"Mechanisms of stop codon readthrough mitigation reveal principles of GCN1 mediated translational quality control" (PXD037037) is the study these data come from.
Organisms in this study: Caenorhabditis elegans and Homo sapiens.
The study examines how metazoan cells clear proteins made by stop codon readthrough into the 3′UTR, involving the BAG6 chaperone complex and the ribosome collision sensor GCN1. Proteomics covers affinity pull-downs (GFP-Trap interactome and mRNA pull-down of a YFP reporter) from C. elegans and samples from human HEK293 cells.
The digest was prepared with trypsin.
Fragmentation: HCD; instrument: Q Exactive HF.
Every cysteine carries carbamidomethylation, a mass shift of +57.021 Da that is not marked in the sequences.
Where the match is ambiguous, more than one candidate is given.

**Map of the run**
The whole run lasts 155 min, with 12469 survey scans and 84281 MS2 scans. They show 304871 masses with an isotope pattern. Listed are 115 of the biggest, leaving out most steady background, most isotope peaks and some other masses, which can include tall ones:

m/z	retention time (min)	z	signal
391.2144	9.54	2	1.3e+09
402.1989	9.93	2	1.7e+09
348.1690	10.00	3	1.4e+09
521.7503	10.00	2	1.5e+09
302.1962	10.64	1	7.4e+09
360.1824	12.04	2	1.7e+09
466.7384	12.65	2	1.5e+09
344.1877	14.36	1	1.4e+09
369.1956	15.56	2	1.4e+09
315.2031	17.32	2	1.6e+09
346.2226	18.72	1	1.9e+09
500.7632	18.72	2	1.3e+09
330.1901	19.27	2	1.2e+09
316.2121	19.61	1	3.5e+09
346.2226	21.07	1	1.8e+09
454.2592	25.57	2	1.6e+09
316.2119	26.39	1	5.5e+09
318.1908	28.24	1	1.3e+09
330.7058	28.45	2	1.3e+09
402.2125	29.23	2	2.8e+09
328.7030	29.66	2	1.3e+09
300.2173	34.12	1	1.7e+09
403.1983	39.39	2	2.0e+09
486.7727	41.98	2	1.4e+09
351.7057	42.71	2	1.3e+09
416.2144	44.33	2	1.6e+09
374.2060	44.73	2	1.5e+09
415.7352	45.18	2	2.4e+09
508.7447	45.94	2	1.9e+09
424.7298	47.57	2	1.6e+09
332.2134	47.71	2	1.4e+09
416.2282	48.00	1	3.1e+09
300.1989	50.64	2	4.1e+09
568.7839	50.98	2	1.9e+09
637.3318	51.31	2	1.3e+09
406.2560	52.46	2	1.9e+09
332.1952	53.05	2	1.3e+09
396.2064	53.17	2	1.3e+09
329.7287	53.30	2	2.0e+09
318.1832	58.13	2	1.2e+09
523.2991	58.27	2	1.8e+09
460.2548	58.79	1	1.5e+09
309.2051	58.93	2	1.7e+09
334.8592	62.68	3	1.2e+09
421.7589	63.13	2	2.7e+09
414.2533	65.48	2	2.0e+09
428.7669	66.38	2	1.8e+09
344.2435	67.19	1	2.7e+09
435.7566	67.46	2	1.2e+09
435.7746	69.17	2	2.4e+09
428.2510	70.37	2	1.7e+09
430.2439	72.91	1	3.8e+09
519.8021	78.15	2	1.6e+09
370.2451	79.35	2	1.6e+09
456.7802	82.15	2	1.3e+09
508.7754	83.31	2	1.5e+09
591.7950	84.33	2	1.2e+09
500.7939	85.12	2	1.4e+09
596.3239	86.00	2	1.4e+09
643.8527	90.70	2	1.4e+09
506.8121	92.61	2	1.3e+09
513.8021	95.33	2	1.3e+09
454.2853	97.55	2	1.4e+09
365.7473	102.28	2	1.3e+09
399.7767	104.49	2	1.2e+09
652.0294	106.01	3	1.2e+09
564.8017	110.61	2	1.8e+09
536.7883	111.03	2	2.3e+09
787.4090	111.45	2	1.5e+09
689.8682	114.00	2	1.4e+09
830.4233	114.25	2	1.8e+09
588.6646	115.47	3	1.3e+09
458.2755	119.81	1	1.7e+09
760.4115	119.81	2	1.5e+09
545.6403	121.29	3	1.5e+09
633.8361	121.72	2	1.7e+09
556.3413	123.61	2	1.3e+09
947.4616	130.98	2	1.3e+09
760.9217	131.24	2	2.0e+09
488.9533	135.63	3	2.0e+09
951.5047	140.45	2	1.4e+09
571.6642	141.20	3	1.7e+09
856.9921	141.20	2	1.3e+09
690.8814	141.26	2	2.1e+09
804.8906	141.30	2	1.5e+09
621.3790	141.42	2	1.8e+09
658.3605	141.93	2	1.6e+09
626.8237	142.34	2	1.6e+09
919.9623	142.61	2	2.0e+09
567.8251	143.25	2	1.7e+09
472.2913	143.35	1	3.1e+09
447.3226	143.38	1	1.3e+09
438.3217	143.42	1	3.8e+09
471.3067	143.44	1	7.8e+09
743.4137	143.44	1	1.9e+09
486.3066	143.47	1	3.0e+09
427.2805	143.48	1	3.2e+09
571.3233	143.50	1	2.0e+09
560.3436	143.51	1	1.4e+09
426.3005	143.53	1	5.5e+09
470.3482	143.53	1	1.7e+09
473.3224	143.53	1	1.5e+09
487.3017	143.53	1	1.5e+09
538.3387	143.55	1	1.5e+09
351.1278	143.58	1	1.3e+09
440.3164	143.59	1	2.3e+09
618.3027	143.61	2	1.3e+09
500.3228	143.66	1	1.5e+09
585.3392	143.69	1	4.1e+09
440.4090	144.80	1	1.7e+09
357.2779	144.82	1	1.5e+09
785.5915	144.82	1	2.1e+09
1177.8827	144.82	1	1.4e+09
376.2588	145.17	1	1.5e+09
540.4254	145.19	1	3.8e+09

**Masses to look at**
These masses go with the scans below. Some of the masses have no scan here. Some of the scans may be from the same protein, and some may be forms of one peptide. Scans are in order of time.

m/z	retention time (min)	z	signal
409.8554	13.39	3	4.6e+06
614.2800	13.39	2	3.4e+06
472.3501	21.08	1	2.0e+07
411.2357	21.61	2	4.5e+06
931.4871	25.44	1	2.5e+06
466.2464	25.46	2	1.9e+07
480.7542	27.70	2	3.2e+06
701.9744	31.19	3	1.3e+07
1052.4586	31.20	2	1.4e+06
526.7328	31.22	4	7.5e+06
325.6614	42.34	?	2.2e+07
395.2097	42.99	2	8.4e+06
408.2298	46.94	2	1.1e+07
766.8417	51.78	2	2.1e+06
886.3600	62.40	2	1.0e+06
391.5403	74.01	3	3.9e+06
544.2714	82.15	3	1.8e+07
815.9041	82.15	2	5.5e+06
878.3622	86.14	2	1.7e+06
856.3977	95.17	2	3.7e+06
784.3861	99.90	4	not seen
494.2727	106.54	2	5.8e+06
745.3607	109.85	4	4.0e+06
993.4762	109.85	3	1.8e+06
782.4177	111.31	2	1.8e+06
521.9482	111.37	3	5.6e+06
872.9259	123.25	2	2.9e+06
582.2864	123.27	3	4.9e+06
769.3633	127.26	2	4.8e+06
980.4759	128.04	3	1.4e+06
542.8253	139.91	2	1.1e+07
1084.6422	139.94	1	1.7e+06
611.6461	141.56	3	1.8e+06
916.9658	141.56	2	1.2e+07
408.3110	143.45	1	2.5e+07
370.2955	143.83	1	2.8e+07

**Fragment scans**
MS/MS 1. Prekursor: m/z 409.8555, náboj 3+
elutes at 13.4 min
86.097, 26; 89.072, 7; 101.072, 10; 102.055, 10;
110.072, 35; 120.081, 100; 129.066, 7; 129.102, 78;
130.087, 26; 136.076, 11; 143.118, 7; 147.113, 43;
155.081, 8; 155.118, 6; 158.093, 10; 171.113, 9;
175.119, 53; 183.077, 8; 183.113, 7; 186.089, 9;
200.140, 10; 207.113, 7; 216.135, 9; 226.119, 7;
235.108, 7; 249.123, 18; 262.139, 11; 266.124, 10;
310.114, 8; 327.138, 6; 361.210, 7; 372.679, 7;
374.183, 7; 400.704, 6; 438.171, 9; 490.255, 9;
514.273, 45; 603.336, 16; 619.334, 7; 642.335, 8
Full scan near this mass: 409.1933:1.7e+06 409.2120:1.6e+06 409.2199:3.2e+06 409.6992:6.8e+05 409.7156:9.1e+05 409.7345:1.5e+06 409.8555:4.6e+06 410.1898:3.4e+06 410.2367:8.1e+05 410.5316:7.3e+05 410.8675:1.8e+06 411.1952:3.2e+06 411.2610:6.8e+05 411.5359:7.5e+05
Ion assignments: y1 +R (175.119) | y4 +PQN (514.273) | y5 +Q (642.335) | y1-NH3 (158.093) | a2 (249.123) | internal GDH (310.114) | internal GDHQ (438.171) | Q immonium (101.072) | E immonium (102.055) | H immonium (110.072) | F immonium (120.081)
Assignment: FEGDHQPQNR
Probability: 0.90
Other candidates: none

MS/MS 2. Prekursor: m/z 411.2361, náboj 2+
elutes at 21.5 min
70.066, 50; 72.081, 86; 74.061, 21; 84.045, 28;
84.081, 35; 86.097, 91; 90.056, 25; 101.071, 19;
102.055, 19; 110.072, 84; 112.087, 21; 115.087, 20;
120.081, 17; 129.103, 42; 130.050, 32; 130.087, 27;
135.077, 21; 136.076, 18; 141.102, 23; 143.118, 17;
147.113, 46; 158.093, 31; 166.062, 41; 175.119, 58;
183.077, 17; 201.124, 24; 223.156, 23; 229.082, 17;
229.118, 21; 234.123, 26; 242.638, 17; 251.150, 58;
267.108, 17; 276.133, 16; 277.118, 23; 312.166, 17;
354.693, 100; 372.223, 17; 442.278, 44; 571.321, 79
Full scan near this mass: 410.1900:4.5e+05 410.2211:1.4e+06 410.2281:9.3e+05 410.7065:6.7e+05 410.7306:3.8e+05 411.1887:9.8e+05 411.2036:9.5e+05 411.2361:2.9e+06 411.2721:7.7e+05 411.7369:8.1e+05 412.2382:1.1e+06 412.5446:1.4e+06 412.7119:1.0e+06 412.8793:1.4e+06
Ion assignments: y1 +R (175.119) | y4 +IGP (442.278) | y5 +E (571.321) | y6 2+ +H (354.693) | b2 +LH (251.150) | y1-NH3 (158.093) | y3-NH3 (312.166) | a2 (223.156) | internal HE (267.108) | P immonium (70.066) | E-H2O immonium (84.045) | L/I immonium (86.097) | E immonium (102.055) | H immonium (110.072) | R-NH3 immonium (112.087)
Assignment: LHEIGPR
Probability: 0.98
Other candidates: none

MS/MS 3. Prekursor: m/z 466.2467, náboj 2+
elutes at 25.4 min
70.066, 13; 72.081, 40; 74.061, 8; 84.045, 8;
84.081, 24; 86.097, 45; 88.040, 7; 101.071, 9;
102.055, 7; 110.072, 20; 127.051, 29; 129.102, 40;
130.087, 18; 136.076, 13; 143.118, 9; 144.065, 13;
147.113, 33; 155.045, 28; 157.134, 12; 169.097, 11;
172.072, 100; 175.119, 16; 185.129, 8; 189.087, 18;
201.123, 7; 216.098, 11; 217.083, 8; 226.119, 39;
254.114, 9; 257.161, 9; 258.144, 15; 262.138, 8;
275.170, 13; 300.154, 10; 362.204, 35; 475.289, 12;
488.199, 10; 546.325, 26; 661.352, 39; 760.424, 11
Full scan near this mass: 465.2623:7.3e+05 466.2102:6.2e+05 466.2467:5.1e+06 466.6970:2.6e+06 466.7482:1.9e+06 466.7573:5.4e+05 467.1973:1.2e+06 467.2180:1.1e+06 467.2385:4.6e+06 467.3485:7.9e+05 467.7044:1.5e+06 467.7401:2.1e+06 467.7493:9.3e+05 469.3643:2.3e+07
Ion assignments: y1 +K (147.113) | y2 +Q (275.170) | y3 +S (362.204) | y4 +L (475.289) | y5 +A (546.325) | y6 +D (661.352) | y7 +V (760.424) | b2 +GN (172.072) | y1-H2O (129.102) | y1-NH3 (130.087) | y2-H2O (257.161) | y2-NH3 (258.144) | b2-NH3 (155.045) | b3-NH3 (254.114) | internal AL-CO (157.134) | internal AL (185.129) | internal LS (201.123) | internal SQ (216.098) | internal DAL (300.154) | V immonium (72.081) | Q-NH3 immonium (84.045) | K-NH3 immonium (84.081) | L/I immonium (86.097) | D immonium (88.040) | Q immonium (101.071)
Assignment: GNVDALSQK
Probability: 0.99
Other candidates: none

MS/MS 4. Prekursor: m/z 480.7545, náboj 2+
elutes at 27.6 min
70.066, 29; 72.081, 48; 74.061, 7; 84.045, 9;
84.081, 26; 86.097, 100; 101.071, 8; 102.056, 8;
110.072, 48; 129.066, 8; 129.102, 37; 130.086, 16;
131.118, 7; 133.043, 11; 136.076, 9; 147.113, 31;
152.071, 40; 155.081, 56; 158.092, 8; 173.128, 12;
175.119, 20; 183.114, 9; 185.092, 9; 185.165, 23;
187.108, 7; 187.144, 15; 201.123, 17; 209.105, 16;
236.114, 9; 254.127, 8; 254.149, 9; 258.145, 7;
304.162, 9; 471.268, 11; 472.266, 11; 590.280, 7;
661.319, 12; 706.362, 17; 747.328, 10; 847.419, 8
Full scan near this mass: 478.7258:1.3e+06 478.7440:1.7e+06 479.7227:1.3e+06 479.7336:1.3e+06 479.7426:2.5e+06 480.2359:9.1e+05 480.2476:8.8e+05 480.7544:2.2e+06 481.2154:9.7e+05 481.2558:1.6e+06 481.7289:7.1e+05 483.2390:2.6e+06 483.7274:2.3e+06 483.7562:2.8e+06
Ion assignments: y1 +K (147.113) | y5 (590.280) | y6 +A (661.319) | y8 +SV (847.419) | b2 +IS (201.123) | y1-H2O (129.102) | y1-NH3 (130.086) | y2-H2O (258.145) | b2-H2O (183.114) | a2 (173.128) | V immonium (72.081) | E-H2O immonium (84.045) | K-NH3 immonium (84.081) | L/I immonium (86.097) | E immonium (102.056)
Assignment: ISVAAENEK
Probability: 0.99
Other candidates: none

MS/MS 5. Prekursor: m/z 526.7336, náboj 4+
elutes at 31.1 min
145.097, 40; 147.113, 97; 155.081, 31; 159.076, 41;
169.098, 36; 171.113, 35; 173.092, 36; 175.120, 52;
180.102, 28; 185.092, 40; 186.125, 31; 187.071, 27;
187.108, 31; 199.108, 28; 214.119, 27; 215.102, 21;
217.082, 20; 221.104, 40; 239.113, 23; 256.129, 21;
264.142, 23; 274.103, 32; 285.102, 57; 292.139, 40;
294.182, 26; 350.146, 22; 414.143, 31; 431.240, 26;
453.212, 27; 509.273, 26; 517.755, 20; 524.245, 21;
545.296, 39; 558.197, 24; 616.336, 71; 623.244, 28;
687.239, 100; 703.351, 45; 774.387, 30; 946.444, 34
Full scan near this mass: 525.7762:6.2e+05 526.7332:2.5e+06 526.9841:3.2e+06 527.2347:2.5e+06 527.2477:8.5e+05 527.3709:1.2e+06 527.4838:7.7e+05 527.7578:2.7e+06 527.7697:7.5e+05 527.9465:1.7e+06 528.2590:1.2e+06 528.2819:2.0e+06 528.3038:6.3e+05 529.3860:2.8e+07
Ion assignments: y1 +K (147.113) | y2 +F (294.182) | y3 +H (431.240) | y6 +SAN (703.351) | y7 +A (774.387) | y9 +GD (946.444) | y10 2+ +T (524.245) | b2 +M(+15.99)H (285.102) | b3 +E (414.143) | b5 +SG (558.197) | b6 +E (687.239) | b2-CH4SO (221.104) | b3-CH4SO (350.146) | b6-CH4SO (623.244) | internal ESG (274.103)
Assignment: M(+15.99)HESGEPTTATGDASANHFK
Probability: 0.99
Other candidates: none

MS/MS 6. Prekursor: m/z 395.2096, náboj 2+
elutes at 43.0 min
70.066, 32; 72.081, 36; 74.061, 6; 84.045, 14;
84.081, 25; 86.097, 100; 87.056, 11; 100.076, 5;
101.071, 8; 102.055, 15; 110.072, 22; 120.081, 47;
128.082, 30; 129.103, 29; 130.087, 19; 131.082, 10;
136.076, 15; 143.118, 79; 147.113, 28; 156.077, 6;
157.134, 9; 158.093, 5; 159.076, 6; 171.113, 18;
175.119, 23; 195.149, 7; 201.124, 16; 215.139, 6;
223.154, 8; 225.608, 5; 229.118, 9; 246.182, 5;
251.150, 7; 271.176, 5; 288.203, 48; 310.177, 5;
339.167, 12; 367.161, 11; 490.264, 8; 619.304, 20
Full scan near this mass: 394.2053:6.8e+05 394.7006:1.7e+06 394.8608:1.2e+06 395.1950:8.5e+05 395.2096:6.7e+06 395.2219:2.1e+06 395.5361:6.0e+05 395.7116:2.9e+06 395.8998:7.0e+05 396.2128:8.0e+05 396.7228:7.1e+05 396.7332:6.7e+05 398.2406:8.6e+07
Ion assignments: y1 +R (175.119) | y2 +L (288.203) | y4 +SD (490.264) | y5 +E (619.304) | b2 +GL (171.113) | y1-NH3 (158.093) | y2-NH3 (271.176) | a2 (143.118) | E-H2O immonium (84.045) | L/I immonium (86.097) | E immonium (102.055)
Assignment: GLESDLR
Probability: 0.55
Other candidates: none

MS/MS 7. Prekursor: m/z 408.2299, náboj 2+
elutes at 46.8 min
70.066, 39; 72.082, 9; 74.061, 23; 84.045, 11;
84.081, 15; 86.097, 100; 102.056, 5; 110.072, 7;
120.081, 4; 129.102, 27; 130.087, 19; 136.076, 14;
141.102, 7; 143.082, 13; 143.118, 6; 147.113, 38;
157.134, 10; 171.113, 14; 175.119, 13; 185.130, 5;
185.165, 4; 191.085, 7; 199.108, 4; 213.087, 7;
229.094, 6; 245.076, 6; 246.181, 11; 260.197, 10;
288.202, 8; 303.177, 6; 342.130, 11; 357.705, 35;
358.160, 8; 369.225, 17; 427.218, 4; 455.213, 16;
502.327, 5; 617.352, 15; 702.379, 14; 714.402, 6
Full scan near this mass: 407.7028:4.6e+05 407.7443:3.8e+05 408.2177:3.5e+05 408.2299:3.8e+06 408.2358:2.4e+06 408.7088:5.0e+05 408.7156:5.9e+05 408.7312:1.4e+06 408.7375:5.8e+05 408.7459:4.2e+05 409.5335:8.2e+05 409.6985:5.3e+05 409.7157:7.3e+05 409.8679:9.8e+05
Ion assignments: y1 +K (147.113) | y2 +I (260.197) | y4 +EL (502.327) | y5 +D (617.352) | y6 +P (714.402) | y6 2+ (357.705) | b2 +TP (199.108) | y1-H2O (129.102) | y1-NH3 (130.087) | a1 (74.061) | a2 (171.113) | internal PD (213.087) | internal DE (245.076) | internal PDE (342.130) | internal DEL (358.160) | internal PDEL (455.213) | P immonium (70.066) | E-H2O immonium (84.045) | K-NH3 immonium (84.081) | L/I immonium (86.097) | E immonium (102.056)
Assignment: TPDELIK
Probability: 0.99
Other candidates: none

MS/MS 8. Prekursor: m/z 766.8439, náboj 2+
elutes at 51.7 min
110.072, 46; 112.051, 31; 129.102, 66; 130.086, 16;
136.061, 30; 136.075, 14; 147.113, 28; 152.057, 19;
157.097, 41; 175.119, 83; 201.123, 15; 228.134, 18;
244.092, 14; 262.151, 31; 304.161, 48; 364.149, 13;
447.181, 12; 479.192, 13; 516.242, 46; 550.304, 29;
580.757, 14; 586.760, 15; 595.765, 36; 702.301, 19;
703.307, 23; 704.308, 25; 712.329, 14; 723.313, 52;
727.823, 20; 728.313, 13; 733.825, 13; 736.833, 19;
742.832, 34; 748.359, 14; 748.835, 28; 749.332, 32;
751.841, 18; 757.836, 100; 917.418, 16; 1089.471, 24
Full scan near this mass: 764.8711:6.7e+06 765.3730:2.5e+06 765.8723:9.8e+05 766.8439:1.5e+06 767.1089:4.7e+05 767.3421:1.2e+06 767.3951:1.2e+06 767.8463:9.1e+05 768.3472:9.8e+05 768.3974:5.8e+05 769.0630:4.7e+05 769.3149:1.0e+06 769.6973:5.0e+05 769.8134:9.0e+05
Ion assignments: y1 +R (175.119) | y2 +E (304.161) | y4 +PD (516.242) | y9 (1089.471) | b2 +LS (201.123) | parent-H2O 2+ (757.836)
Assignment: LSNESDEEIPDER
Probability: 0.90
Other candidates: none

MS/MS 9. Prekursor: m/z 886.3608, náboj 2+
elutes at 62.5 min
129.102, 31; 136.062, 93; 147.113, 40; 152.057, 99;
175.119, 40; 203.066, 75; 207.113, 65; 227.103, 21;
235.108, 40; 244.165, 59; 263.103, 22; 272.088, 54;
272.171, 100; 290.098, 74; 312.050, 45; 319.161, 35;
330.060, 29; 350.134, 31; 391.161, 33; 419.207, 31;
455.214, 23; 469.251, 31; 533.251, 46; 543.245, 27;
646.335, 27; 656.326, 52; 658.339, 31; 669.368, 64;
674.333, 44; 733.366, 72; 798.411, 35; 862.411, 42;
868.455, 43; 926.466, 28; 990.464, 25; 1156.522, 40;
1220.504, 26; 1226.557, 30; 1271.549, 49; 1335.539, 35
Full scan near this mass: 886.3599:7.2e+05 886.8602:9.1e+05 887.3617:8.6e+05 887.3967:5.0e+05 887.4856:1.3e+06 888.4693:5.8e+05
Ion assignments: y1 +R (175.119) | y2 +P (272.171) | y3 +M(+15.99) (419.207) | y4 +N (533.251) | y5 +L (646.335) | y6 +S (733.366) | y7 +E (862.411) | y8 +Q (990.464) | y10 +DD (1220.504) | y11 +D (1335.539) | b2 +SD (203.066) | b3 +S (290.098) | y4-CH4SO (469.251) | y6-CH4SO (669.368) | y7-CH4SO (798.411) | y8-CH4SO (926.466) | y10-CH4SO (1156.522) | y11-CH4SO (1271.549) | b3-H2O (272.088) | internal DSF (350.134)
Assignment: SDSFDDDQESLNM(+15.99)PR
Probability: 0.99
Other candidates: none

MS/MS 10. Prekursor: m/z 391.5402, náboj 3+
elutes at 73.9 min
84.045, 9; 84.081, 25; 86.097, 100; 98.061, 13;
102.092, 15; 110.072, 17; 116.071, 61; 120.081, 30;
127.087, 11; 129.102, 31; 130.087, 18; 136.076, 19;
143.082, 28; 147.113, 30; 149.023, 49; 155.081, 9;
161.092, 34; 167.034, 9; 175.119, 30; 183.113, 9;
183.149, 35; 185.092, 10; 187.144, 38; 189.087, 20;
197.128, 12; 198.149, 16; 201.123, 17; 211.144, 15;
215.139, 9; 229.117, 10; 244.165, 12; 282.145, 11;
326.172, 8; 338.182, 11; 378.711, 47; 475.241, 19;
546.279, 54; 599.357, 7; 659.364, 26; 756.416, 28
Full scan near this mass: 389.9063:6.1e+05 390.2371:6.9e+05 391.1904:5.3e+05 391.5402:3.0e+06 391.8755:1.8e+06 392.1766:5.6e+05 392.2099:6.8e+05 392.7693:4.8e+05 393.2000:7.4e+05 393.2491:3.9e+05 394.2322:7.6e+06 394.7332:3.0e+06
Ion assignments: y1 +R (175.119) | y2 +Y (338.182) | y3 +H (475.241) | y4 +A (546.279) | y5 +L (659.364) | y6 +P (756.416) | y6 2+ (378.711) | b2 +ST (189.087) | a2 (161.092) | internal PL-CO (183.149) | internal TL-CO (187.144) | internal TL-H2O (197.128) | internal LD-CO (201.123) | internal PL (211.144) | internal TL (215.139) | internal LD (229.117) | internal LDP (326.172) | L/I immonium (86.097) | H immonium (110.072) | Y immonium (136.076)
Assignment: STLDPLAHYR
Probability: 0.99
Other candidates: none

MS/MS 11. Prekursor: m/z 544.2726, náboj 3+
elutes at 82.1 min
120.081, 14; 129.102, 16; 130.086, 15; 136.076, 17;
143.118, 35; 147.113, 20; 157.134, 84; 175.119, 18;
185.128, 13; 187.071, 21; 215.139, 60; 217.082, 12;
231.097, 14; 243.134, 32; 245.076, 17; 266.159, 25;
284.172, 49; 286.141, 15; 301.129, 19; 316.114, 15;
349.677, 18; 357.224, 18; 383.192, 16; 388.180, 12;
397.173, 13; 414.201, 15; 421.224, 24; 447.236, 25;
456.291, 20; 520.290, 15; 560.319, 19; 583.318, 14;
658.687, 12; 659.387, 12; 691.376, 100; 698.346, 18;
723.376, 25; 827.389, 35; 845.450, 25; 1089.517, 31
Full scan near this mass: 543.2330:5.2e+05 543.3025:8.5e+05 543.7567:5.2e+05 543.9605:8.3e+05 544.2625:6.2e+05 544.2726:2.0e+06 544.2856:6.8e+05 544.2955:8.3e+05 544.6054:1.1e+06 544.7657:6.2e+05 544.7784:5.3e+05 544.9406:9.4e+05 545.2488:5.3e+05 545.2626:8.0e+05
Ion assignments: y1 +K (147.113) | y2 +H (284.172) | y3 +Y (447.236) | y4 +L (560.319) | y5 +V (659.387) | y7 +GE (845.450) | y9 +DE (1089.517) | b2 +IE (243.134) | y1-H2O (129.102) | y1-NH3 (130.086) | y2-H2O (266.159) | a2 (215.139) | internal GID (286.141) | internal EEG (316.114) | Y immonium (136.076)
Assignment: IEEGIDEGEVLYHK
Probability: 0.99
Other candidates: none

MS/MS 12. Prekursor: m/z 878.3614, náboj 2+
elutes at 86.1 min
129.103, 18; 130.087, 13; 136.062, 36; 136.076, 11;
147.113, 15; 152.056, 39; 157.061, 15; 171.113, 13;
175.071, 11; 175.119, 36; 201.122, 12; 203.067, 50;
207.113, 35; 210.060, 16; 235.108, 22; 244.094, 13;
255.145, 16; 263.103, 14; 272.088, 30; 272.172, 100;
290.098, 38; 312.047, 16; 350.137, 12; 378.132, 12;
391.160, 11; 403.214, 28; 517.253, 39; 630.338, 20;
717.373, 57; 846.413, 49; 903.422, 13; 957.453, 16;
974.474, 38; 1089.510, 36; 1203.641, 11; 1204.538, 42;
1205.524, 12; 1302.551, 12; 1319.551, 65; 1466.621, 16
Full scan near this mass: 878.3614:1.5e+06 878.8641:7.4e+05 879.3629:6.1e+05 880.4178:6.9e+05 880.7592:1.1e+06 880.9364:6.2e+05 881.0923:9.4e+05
Against scan 9, the neutral mass is about 16.00 Da lighter. Shared peaks include scan 9's b2, b3, y1 and y2. Moved by the same mass: scan 9's y3 to 403.214, y4 to 517.253, y5 to 630.338, y6 to 717.373, y7 to 846.413.
Ion assignments: y1 +R (175.119) | y2 +P (272.172) | y3 +M (403.214) | y4 +N (517.253) | y5 +L (630.338) | y6 +S (717.373) | y7 +E (846.413) | y8 +Q (974.474) | y9 +D (1089.510) | y10 +D (1204.538) | y11 +D (1319.551) | y12 +F (1466.621) | b2 +SD (203.067) | b3 +S (290.098) | y2-NH3 (255.145) | y8-NH3 (957.453) | b3-H2O (272.088) | a2 (175.071) | internal SL (201.122) | internal SF-CO (207.113) | internal SF (235.108) | internal DQ (244.094) | internal FD (263.103) | internal DSF (350.137) | internal FDD (378.132)
Assignment: SDSFDDDQESLNMPR
Probability: 0.99
Other candidates: none

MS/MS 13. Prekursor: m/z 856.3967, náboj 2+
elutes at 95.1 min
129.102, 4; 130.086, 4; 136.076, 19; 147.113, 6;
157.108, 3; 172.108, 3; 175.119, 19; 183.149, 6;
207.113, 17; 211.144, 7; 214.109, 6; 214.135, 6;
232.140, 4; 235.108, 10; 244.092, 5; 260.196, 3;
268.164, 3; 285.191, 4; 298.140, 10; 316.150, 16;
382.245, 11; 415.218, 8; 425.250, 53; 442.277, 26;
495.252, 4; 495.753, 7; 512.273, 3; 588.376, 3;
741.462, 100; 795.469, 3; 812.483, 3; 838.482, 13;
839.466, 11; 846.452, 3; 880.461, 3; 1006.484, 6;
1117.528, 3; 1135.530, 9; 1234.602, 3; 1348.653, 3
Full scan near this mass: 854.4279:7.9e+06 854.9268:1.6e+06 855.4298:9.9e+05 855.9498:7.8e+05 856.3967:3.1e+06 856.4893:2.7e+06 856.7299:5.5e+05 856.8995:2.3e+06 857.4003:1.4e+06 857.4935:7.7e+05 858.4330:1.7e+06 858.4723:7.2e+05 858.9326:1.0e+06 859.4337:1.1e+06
Ion assignments: y1 +K (147.113) | y2 +L (260.196) | y5 +TNL (588.376) | y7 +EE (846.452) | y8 +C (1006.484) | y9 +E (1135.530) | y10 +V (1234.602) | y11 +N (1348.653) | b2 +AY (235.108) | y1-H2O (129.102) | y1-NH3 (130.086) | y7-NH3 2+ (415.218) | y9-H2O (1117.528) | a2 (207.113) | Y immonium (136.076)
Assignment: AYENVECEETNLLK
Probability: 0.99
Other candidates: none

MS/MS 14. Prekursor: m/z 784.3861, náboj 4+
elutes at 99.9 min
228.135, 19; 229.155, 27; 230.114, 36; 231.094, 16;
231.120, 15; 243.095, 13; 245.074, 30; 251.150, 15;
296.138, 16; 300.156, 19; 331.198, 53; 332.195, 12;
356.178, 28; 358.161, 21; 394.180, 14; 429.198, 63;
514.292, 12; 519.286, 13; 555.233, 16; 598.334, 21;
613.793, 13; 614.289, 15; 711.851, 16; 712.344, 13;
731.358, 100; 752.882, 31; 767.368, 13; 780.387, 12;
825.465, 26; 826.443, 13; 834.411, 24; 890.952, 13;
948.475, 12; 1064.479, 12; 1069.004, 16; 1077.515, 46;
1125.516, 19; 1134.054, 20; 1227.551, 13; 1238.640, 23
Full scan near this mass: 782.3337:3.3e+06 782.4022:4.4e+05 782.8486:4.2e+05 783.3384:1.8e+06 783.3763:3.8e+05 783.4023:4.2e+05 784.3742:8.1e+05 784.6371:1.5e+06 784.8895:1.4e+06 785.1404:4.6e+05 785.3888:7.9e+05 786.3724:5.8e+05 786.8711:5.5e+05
Ion assignments: y3 +PSK (331.198) | y5 +ST (519.286) | y7 +PD (731.358) | b5 (598.334) | b7 +IN (825.465) | b11 (1238.640) | b13 2+ +HE (752.882) | b14 2+ +Y (834.411) | b15 2+ +L (890.952) | b19 2+ (1077.515) | b20 2+ +L (1134.054) | b19-NH3 2+ (1069.004) | internal NI (228.135) | internal LH (251.150)
Assignment: REVVNINIANDHEYLNSGDLHPDSTPSK
Probability: 0.90
Other candidates: none

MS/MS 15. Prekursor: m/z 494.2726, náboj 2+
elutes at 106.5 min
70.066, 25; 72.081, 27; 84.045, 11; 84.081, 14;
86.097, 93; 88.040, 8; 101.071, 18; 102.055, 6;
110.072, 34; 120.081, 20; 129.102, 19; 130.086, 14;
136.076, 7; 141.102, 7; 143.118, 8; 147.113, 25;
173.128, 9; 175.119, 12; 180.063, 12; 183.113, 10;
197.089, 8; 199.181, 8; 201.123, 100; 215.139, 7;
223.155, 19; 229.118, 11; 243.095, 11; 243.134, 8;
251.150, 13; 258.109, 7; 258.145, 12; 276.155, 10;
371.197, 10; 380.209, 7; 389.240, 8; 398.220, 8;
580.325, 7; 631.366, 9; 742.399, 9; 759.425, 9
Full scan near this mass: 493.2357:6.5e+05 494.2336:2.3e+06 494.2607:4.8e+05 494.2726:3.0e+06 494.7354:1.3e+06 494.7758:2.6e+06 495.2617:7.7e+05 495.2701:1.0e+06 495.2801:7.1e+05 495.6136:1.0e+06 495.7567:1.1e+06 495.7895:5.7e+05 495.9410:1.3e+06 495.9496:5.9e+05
Ion assignments: y1 +K (147.113) | y2 +E (276.155) | y3 +L (389.240) | y5 +EL (631.366) | y6 +Q (759.425) | b2 +DL (229.118) | y1-H2O (129.102) | y1-NH3 (130.086) | y2-H2O (258.145) | y6-NH3 (742.399) | a1 (88.040) | a2 (201.123) | internal EL-CO (215.139) | internal EL (243.134) | internal QE (258.109) | E-H2O immonium (84.045) | K-NH3 immonium (84.081) | L/I immonium (86.097) | Q immonium (101.071) | E immonium (102.055)
Assignment: DLQELLEK
Probability: 0.98
Other candidates: none

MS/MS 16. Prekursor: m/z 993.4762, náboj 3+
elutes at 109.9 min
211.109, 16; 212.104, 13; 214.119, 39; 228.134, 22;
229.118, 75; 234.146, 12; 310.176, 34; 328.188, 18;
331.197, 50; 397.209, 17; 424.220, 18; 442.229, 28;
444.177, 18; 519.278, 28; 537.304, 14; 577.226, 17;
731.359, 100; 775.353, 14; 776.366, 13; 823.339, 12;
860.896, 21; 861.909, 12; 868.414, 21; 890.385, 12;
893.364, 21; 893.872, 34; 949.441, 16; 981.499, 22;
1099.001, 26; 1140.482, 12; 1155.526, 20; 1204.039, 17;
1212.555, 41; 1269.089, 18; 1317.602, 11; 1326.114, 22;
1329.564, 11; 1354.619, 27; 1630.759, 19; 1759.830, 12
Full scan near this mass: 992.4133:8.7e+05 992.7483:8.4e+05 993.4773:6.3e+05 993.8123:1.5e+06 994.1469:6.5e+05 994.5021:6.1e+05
Relative to scan 14, this peptide measures about 156.11 Da lighter. Shared peaks include that scan's y3, y5 and y7. Shifted by that mass: that scan's b5 to 442.229 (b4 here).
Ion assignments: y2 +SK (234.146) | y3 +P (331.197) | y5 +ST (519.278) | y7 +PD (731.359) | y8 +H (868.414) | y9 +L (981.499) | y13 (1354.619) | y15 +YL (1630.759) | y16 +E (1759.830) | y20 2+ (1099.001) | y21 2+ +I (1155.526) | y22 2+ +N (1212.555) | y23 2+ +I (1269.089) | y24 2+ +N (1326.114) | b2 +EV (229.118) | b3 +V (328.188) | b4 +N (442.229) | y22-NH3 2+ (1204.039) | y24-NH3 2+ (1317.602) | b2-H2O (211.109) | b3-H2O (310.176) | b4-H2O (424.220) | b5-H2O (537.304) | internal VN (214.119) | internal NI (228.134)
Assignment: EVVNINIANDHEYLNSGDLHPDSTPSK
Probability: 0.99
Other candidates: none

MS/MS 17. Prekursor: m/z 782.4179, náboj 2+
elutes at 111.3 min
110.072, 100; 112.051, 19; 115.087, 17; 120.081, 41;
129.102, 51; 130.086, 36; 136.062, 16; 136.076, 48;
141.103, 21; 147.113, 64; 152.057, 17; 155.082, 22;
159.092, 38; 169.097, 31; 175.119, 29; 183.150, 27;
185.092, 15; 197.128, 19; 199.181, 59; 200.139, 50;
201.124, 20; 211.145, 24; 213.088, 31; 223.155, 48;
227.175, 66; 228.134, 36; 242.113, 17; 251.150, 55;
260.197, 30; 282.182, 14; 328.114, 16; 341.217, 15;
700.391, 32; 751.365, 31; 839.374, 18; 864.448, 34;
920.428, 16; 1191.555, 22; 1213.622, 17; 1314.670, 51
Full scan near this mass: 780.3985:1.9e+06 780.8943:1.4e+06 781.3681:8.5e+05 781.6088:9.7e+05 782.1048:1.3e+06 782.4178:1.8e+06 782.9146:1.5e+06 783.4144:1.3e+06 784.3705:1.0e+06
Ion assignments: y1 +K (147.113) | y2 +L (260.197) | y6 (700.391) | b2 +LL (227.175) | b6 (751.365) | b7 +I (864.448) | b10 +PDD (1191.555) | y1-H2O (129.102) | y1-NH3 (130.086) | a2 (199.181) | internal PDD (328.114) | H immonium (110.072)
Assignment: LLEEHEIPDDILK
Probability: 0.99
Other candidates: none

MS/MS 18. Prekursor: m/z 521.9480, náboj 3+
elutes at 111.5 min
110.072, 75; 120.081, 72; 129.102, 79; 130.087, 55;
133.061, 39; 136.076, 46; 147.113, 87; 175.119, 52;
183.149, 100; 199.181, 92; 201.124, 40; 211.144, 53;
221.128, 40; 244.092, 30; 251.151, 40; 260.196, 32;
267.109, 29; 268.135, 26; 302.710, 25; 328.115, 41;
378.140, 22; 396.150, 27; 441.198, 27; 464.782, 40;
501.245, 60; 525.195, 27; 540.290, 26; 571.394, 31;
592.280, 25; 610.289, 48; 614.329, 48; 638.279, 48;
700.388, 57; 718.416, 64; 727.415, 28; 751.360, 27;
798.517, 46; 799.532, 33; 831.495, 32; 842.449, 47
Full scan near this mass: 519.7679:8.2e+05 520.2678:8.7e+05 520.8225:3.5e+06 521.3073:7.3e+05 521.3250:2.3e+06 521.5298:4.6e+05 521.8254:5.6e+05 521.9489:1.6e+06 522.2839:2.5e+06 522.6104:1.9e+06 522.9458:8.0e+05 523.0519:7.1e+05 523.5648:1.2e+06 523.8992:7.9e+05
The same neutral mass as scan 17, in a different charge state and at about the same time. The peaks in common include that scan's b6, y1, y2 and y6.
Ion assignments: y1 +K (147.113) | y2 +L (260.196) | y6 (700.388) | y9 2+ +HEI (540.290) | b6 (751.360) | y1-H2O (129.102) | y1-NH3 (130.087) | a2 (199.181) | internal PDD (328.115) | internal EEH-H2O (378.140) | internal EEH (396.150) | internal IPDD (441.198) | internal EEHE (525.195) | H immonium (110.072)
Assignment: LLEEHEIPDDILK
Probability: 0.90
Other candidates: none

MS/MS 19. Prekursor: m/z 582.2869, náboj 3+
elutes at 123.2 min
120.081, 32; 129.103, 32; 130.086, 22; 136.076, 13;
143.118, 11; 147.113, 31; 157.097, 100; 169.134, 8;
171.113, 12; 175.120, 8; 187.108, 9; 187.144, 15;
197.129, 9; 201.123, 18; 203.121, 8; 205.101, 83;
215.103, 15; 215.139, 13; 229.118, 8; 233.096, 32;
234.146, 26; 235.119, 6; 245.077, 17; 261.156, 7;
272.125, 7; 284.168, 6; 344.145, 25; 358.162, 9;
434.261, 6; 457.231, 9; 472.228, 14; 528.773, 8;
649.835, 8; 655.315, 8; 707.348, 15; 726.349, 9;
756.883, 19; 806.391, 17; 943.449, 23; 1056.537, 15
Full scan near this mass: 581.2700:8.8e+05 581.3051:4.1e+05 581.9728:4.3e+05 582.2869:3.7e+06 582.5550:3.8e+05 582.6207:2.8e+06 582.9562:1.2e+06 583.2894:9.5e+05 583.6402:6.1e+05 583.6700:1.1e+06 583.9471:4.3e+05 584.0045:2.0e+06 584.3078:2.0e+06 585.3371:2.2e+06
Ion assignments: y1 +K (147.113) | y2 +S (234.146) | y4 +SL (434.261) | y7 +NEE (806.391) | y8 +H (943.449) | y8 2+ (472.228) | y9 +L (1056.537) | y9 2+ (528.773) | y11 2+ +EI (649.835) | y12 2+ +D (707.348) | y13 2+ +V (756.883) | b2 +TM (233.096) | y1-H2O (129.103) | y1-NH3 (130.086) | a2 (205.101) | internal VD-CO (187.108) | internal SL (201.123) | internal VD (215.103) | internal DE (245.077) | internal VDE (344.145) | internal DEI (358.162) | internal VDEI (457.231)
Assignment: TMVDEILHNEESLSK
Probability: 0.99
Other candidates: none

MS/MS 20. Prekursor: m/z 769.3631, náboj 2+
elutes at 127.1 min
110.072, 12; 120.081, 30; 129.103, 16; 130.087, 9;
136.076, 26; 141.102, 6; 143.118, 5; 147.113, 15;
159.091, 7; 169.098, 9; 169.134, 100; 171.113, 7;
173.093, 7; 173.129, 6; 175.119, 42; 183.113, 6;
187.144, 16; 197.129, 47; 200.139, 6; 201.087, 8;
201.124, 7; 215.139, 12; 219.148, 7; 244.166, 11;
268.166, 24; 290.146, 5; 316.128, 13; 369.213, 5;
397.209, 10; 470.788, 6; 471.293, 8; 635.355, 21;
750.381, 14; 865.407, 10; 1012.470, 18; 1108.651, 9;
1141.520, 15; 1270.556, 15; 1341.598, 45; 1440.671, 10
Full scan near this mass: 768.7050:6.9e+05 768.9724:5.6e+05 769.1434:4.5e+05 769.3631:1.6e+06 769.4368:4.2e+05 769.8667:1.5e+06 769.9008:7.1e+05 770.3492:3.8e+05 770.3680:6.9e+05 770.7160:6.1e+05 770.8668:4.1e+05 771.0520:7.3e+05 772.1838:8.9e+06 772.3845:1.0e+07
Ion assignments: y1 +R (175.119) | y2 +D (290.146) | y5 +FVV (635.355) | y6 +D (750.381) | y7 +D (865.407) | y8 +F (1012.470) | y9 +E (1141.520) | y10 +E (1270.556) | y11 +A (1341.598) | y12 +V (1440.671) | b2 +PV (197.129) | b3 +A (268.166) | b4 +E (397.209) | a2 (169.134) | a4 (369.213) | internal VA-CO (143.118) | internal VA (171.113) | internal AE-CO (173.093) | internal AE (201.087) | F immonium (120.081)
Assignment: PVAEEFDDFVVDR
Probability: 0.99
Other candidates: none

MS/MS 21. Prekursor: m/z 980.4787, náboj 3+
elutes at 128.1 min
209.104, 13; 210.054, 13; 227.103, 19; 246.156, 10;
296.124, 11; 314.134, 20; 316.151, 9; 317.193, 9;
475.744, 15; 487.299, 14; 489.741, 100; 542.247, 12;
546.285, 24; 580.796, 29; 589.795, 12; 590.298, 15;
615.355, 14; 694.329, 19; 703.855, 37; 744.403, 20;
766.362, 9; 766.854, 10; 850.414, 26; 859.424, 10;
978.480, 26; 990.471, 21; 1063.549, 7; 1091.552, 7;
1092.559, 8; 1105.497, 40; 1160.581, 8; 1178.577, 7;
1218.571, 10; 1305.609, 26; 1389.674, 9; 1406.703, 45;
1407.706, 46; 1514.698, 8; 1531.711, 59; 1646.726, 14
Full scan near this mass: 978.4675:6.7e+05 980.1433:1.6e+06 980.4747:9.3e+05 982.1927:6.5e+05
Ion assignments: y2 +AR (246.156) | y3 +A (317.193) | y5 +GL (487.299) | y6 +Q (615.355) | y7 +E (744.403) | y8 +D (859.424) | y9 +M (990.471) | y10 +D (1105.497) | y11 +I (1218.571) | y12 +S (1305.609) | y14 +PE (1531.711) | y14 2+ (766.362) | y15 +D (1646.726) | b2 +HA (209.104) | b6 (694.329) | b8 +GV (850.414) | b9 +Q (978.480) | b9 2+ (489.741) | b10 +I (1091.552) | b10 2+ (546.285) | b11 +S (1178.577) | b11 2+ (589.795) | b13 +LD (1406.703) | b13 2+ (703.855) | y14-NH3 (1514.698) | b11-H2O (1160.581) | b11-H2O 2+ (580.796) | b13-NH3 (1389.674) | internal PE (227.103) | internal PES-H2O (296.124) | internal PES (314.134) | internal SLD (316.151) | internal PESID (542.247) | b11 2+ iso1 (590.298) | b10 iso1 (1092.559) | b13 iso1 (1407.706)
Assignment: HAVRDDGVQISLDPESIDMDEQGLAAR at M+2
Probability: 0.99
Other candidates: none

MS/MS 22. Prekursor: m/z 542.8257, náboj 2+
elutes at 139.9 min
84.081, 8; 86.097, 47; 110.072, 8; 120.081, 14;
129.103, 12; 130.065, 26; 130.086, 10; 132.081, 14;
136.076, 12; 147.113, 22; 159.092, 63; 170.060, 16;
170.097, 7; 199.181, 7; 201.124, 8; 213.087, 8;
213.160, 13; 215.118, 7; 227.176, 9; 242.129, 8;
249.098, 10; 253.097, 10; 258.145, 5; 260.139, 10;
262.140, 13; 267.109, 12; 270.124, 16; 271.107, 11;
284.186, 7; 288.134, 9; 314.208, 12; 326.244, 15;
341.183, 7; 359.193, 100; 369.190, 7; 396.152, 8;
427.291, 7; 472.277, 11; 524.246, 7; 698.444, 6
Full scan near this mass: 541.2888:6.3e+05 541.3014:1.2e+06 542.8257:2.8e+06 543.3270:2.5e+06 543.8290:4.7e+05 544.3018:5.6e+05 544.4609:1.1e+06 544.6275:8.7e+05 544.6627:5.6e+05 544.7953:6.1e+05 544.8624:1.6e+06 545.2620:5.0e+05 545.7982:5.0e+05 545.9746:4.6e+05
Ion assignments: y1 +K (147.113) | y2 +D (262.140) | y3 +P (359.193) | y4 +I (472.277) | y6 +LL (698.444) | b2 +WT (288.134) | y1-H2O (129.103) | y1-NH3 (130.086) | y3-H2O (341.183) | b2-H2O (270.124) | b3-H2O (369.190) | a2 (260.139) | internal LL-CO (199.181) | internal TV (201.124) | internal PD (213.087) | internal VL (213.160) | internal LL (227.176) | internal TVL (314.208) | internal VLL (326.244) | internal TVLL (427.291) | K-NH3 immonium (84.081) | L/I immonium (86.097) | W immonium (159.092)
Assignment: WTVLLIPDK
Probability: 0.99
Other candidates: none

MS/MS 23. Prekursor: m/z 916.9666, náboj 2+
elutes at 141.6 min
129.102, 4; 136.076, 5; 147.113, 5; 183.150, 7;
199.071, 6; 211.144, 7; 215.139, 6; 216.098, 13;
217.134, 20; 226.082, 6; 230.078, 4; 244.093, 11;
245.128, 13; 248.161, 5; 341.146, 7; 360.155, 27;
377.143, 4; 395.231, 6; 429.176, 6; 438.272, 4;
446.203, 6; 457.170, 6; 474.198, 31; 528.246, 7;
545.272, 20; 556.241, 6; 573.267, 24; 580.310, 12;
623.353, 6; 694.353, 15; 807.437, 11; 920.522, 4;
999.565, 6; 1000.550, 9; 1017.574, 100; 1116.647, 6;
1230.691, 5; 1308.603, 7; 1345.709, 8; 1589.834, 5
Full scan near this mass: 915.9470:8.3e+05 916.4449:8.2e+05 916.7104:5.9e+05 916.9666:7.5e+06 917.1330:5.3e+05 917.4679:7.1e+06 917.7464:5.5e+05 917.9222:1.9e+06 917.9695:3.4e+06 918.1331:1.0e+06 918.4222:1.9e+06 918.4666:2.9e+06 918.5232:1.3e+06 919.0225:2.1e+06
Ion assignments: y1 +K (147.113) | y2 +T (248.161) | y3 +F (395.231) | y5 +GQ (580.310) | y6 +N (694.353) | y7 +L (807.437) | y8 +L (920.522) | y9 +P (1017.574) | y10 +V (1116.647) | y11 +N (1230.691) | y12 +D (1345.709) | y14 +PF (1589.834) | b2 +NE (244.093) | b3 +P (341.146) | y1-H2O (129.102) | y9-H2O (999.565) | y9-NH3 (1000.550) | b2-H2O (226.082) | a2 (216.098) | internal PL-CO (183.150) | internal PL (211.144) | internal PF-CO (217.134) | internal DN (230.078) | internal PF (245.128) | internal PFD (360.155) | internal PLLN (438.272) | internal PFDN (474.198) | internal PFDNV (573.267) | internal PLLNGQ (623.353)
Assignment: NEPFDNVPLLNGQFTK
Probability: 0.99
Other candidates: none

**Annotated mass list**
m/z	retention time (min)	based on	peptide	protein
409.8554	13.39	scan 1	FEGDHQPQNR	Fcf2 pre-rRNA processing C-terminal domain-containing protein (Q9N4U1)
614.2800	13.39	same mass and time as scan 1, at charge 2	FEGDHQPQNR	Fcf2 pre-rRNA processing C-terminal domain-containing protein (Q9N4U1)
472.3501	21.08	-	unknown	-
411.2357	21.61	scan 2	LHEIGPR	lpd-6
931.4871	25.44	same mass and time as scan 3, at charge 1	GNVDALSQK	lpd-6
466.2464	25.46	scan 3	GNVDALSQK	lpd-6
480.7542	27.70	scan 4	ISVAAENEK	ncam-1
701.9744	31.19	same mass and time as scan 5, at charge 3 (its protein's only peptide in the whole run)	M(+15.99)HESGEPTTATGDASANHFK	Mitochondrial ornithine transporter 1 (Q10050) (rests on one peptide)
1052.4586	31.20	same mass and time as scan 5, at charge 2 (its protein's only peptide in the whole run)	M(+15.99)HESGEPTTATGDASANHFK	Mitochondrial ornithine transporter 1 (Q10050) (rests on one peptide)
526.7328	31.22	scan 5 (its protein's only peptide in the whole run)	M(+15.99)HESGEPTTATGDASANHFK	Mitochondrial ornithine transporter 1 (Q10050) (rests on one peptide)
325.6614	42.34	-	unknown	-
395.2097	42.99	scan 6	GLESDLR (uncertain)	lpd-6, if the peptide is right
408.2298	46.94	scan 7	TPDELIK	lpd-6
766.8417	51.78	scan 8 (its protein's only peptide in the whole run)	LSNESDEEIPDER	Uncharacterized protein (Q1XFZ0) (rests on one peptide)
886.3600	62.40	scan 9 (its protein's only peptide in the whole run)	SDSFDDDQESLNM(+15.99)PR	Transmembrane protein (Q27GV3) (rests on one peptide)
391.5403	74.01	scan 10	STLDPLAHYR	Fcf2 pre-rRNA processing C-terminal domain-containing protein (Q9N4U1)
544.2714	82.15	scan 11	IEEGIDEGEVLYHK	lpd-6
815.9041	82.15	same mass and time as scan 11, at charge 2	IEEGIDEGEVLYHK	lpd-6
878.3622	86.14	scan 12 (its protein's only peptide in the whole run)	SDSFDDDQESLNMPR	Transmembrane protein (Q27GV3) (rests on one peptide)
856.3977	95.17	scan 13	AYENVECEETNLLK	ubc-18
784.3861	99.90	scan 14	REVVNINIANDHEYLNSGDLHPDSTPSK	Phosphatidylinositol transfer protein N-terminal domain-containing protein (Q965T2)
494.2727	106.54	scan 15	DLQELLEK	Fcf2 pre-rRNA processing C-terminal domain-containing protein (Q9N4U1)
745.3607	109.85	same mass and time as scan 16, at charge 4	EVVNINIANDHEYLNSGDLHPDSTPSK	Phosphatidylinositol transfer protein N-terminal domain-containing protein (Q965T2)
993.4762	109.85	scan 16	EVVNINIANDHEYLNSGDLHPDSTPSK	Phosphatidylinositol transfer protein N-terminal domain-containing protein (Q965T2)
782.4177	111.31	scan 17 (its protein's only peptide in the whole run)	LLEEHEIPDDILK	swsn-4 (rests on one peptide)
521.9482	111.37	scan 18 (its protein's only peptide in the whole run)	LLEEHEIPDDILK	swsn-4 (rests on one peptide)
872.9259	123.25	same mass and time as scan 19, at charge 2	TMVDEILHNEESLSK	Fcf2 pre-rRNA processing C-terminal domain-containing protein (Q9N4U1)
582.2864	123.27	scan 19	TMVDEILHNEESLSK	Fcf2 pre-rRNA processing C-terminal domain-containing protein (Q9N4U1)
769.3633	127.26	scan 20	PVAEEFDDFVVDR	Fcf2 pre-rRNA processing C-terminal domain-containing protein (Q9N4U1)
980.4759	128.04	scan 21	HAVRDDGVQISLDPESIDMDEQGLAAR at M+2	sftb-2
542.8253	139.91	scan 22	WTVLLIPDK	ubc-18
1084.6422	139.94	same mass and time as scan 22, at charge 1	WTVLLIPDK	ubc-18
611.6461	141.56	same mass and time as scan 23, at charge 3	NEPFDNVPLLNGQFTK	Phosphatidylinositol transfer protein N-terminal domain-containing protein (Q965T2)
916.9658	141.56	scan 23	NEPFDNVPLLNGQFTK	Phosphatidylinositol transfer protein N-terminal domain-containing protein (Q965T2)
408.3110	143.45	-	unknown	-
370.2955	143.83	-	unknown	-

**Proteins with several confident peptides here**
- Scans 1, 10, 15, 19 and 20: 5 peptides of Fcf2 pre-rRNA processing C-terminal domain-containing protein (CELE_Y49F6B.2, Q9N4U1). These scans cover residues 39-51, 82-89, 96-105, 151-160 and 196-210 of its 252 residues.
- Scans 2, 3, 7 and 11: 4 peptides of Brix domain-containing protein (lpd-6, O44991). These scans cover residues 18-26, 305-311, 319-332 and 337-343 of its 573 residues. Scan 6 may belong here too.
- Scans 13 and 22: 2 peptides of Ubiquitin-conjugating enzyme E2 ubc-18 (ubc-18, Q21633). These scans cover residues 21-43 of its 153 residues.
- Scans 14, 16 and 23: 3 peptides of Phosphatidylinositol transfer protein N-terminal domain-containing protein (CELE_Y54F10AR.1, Q965T2). These scans cover residues 44-59 and 142-169 of its 270 residues.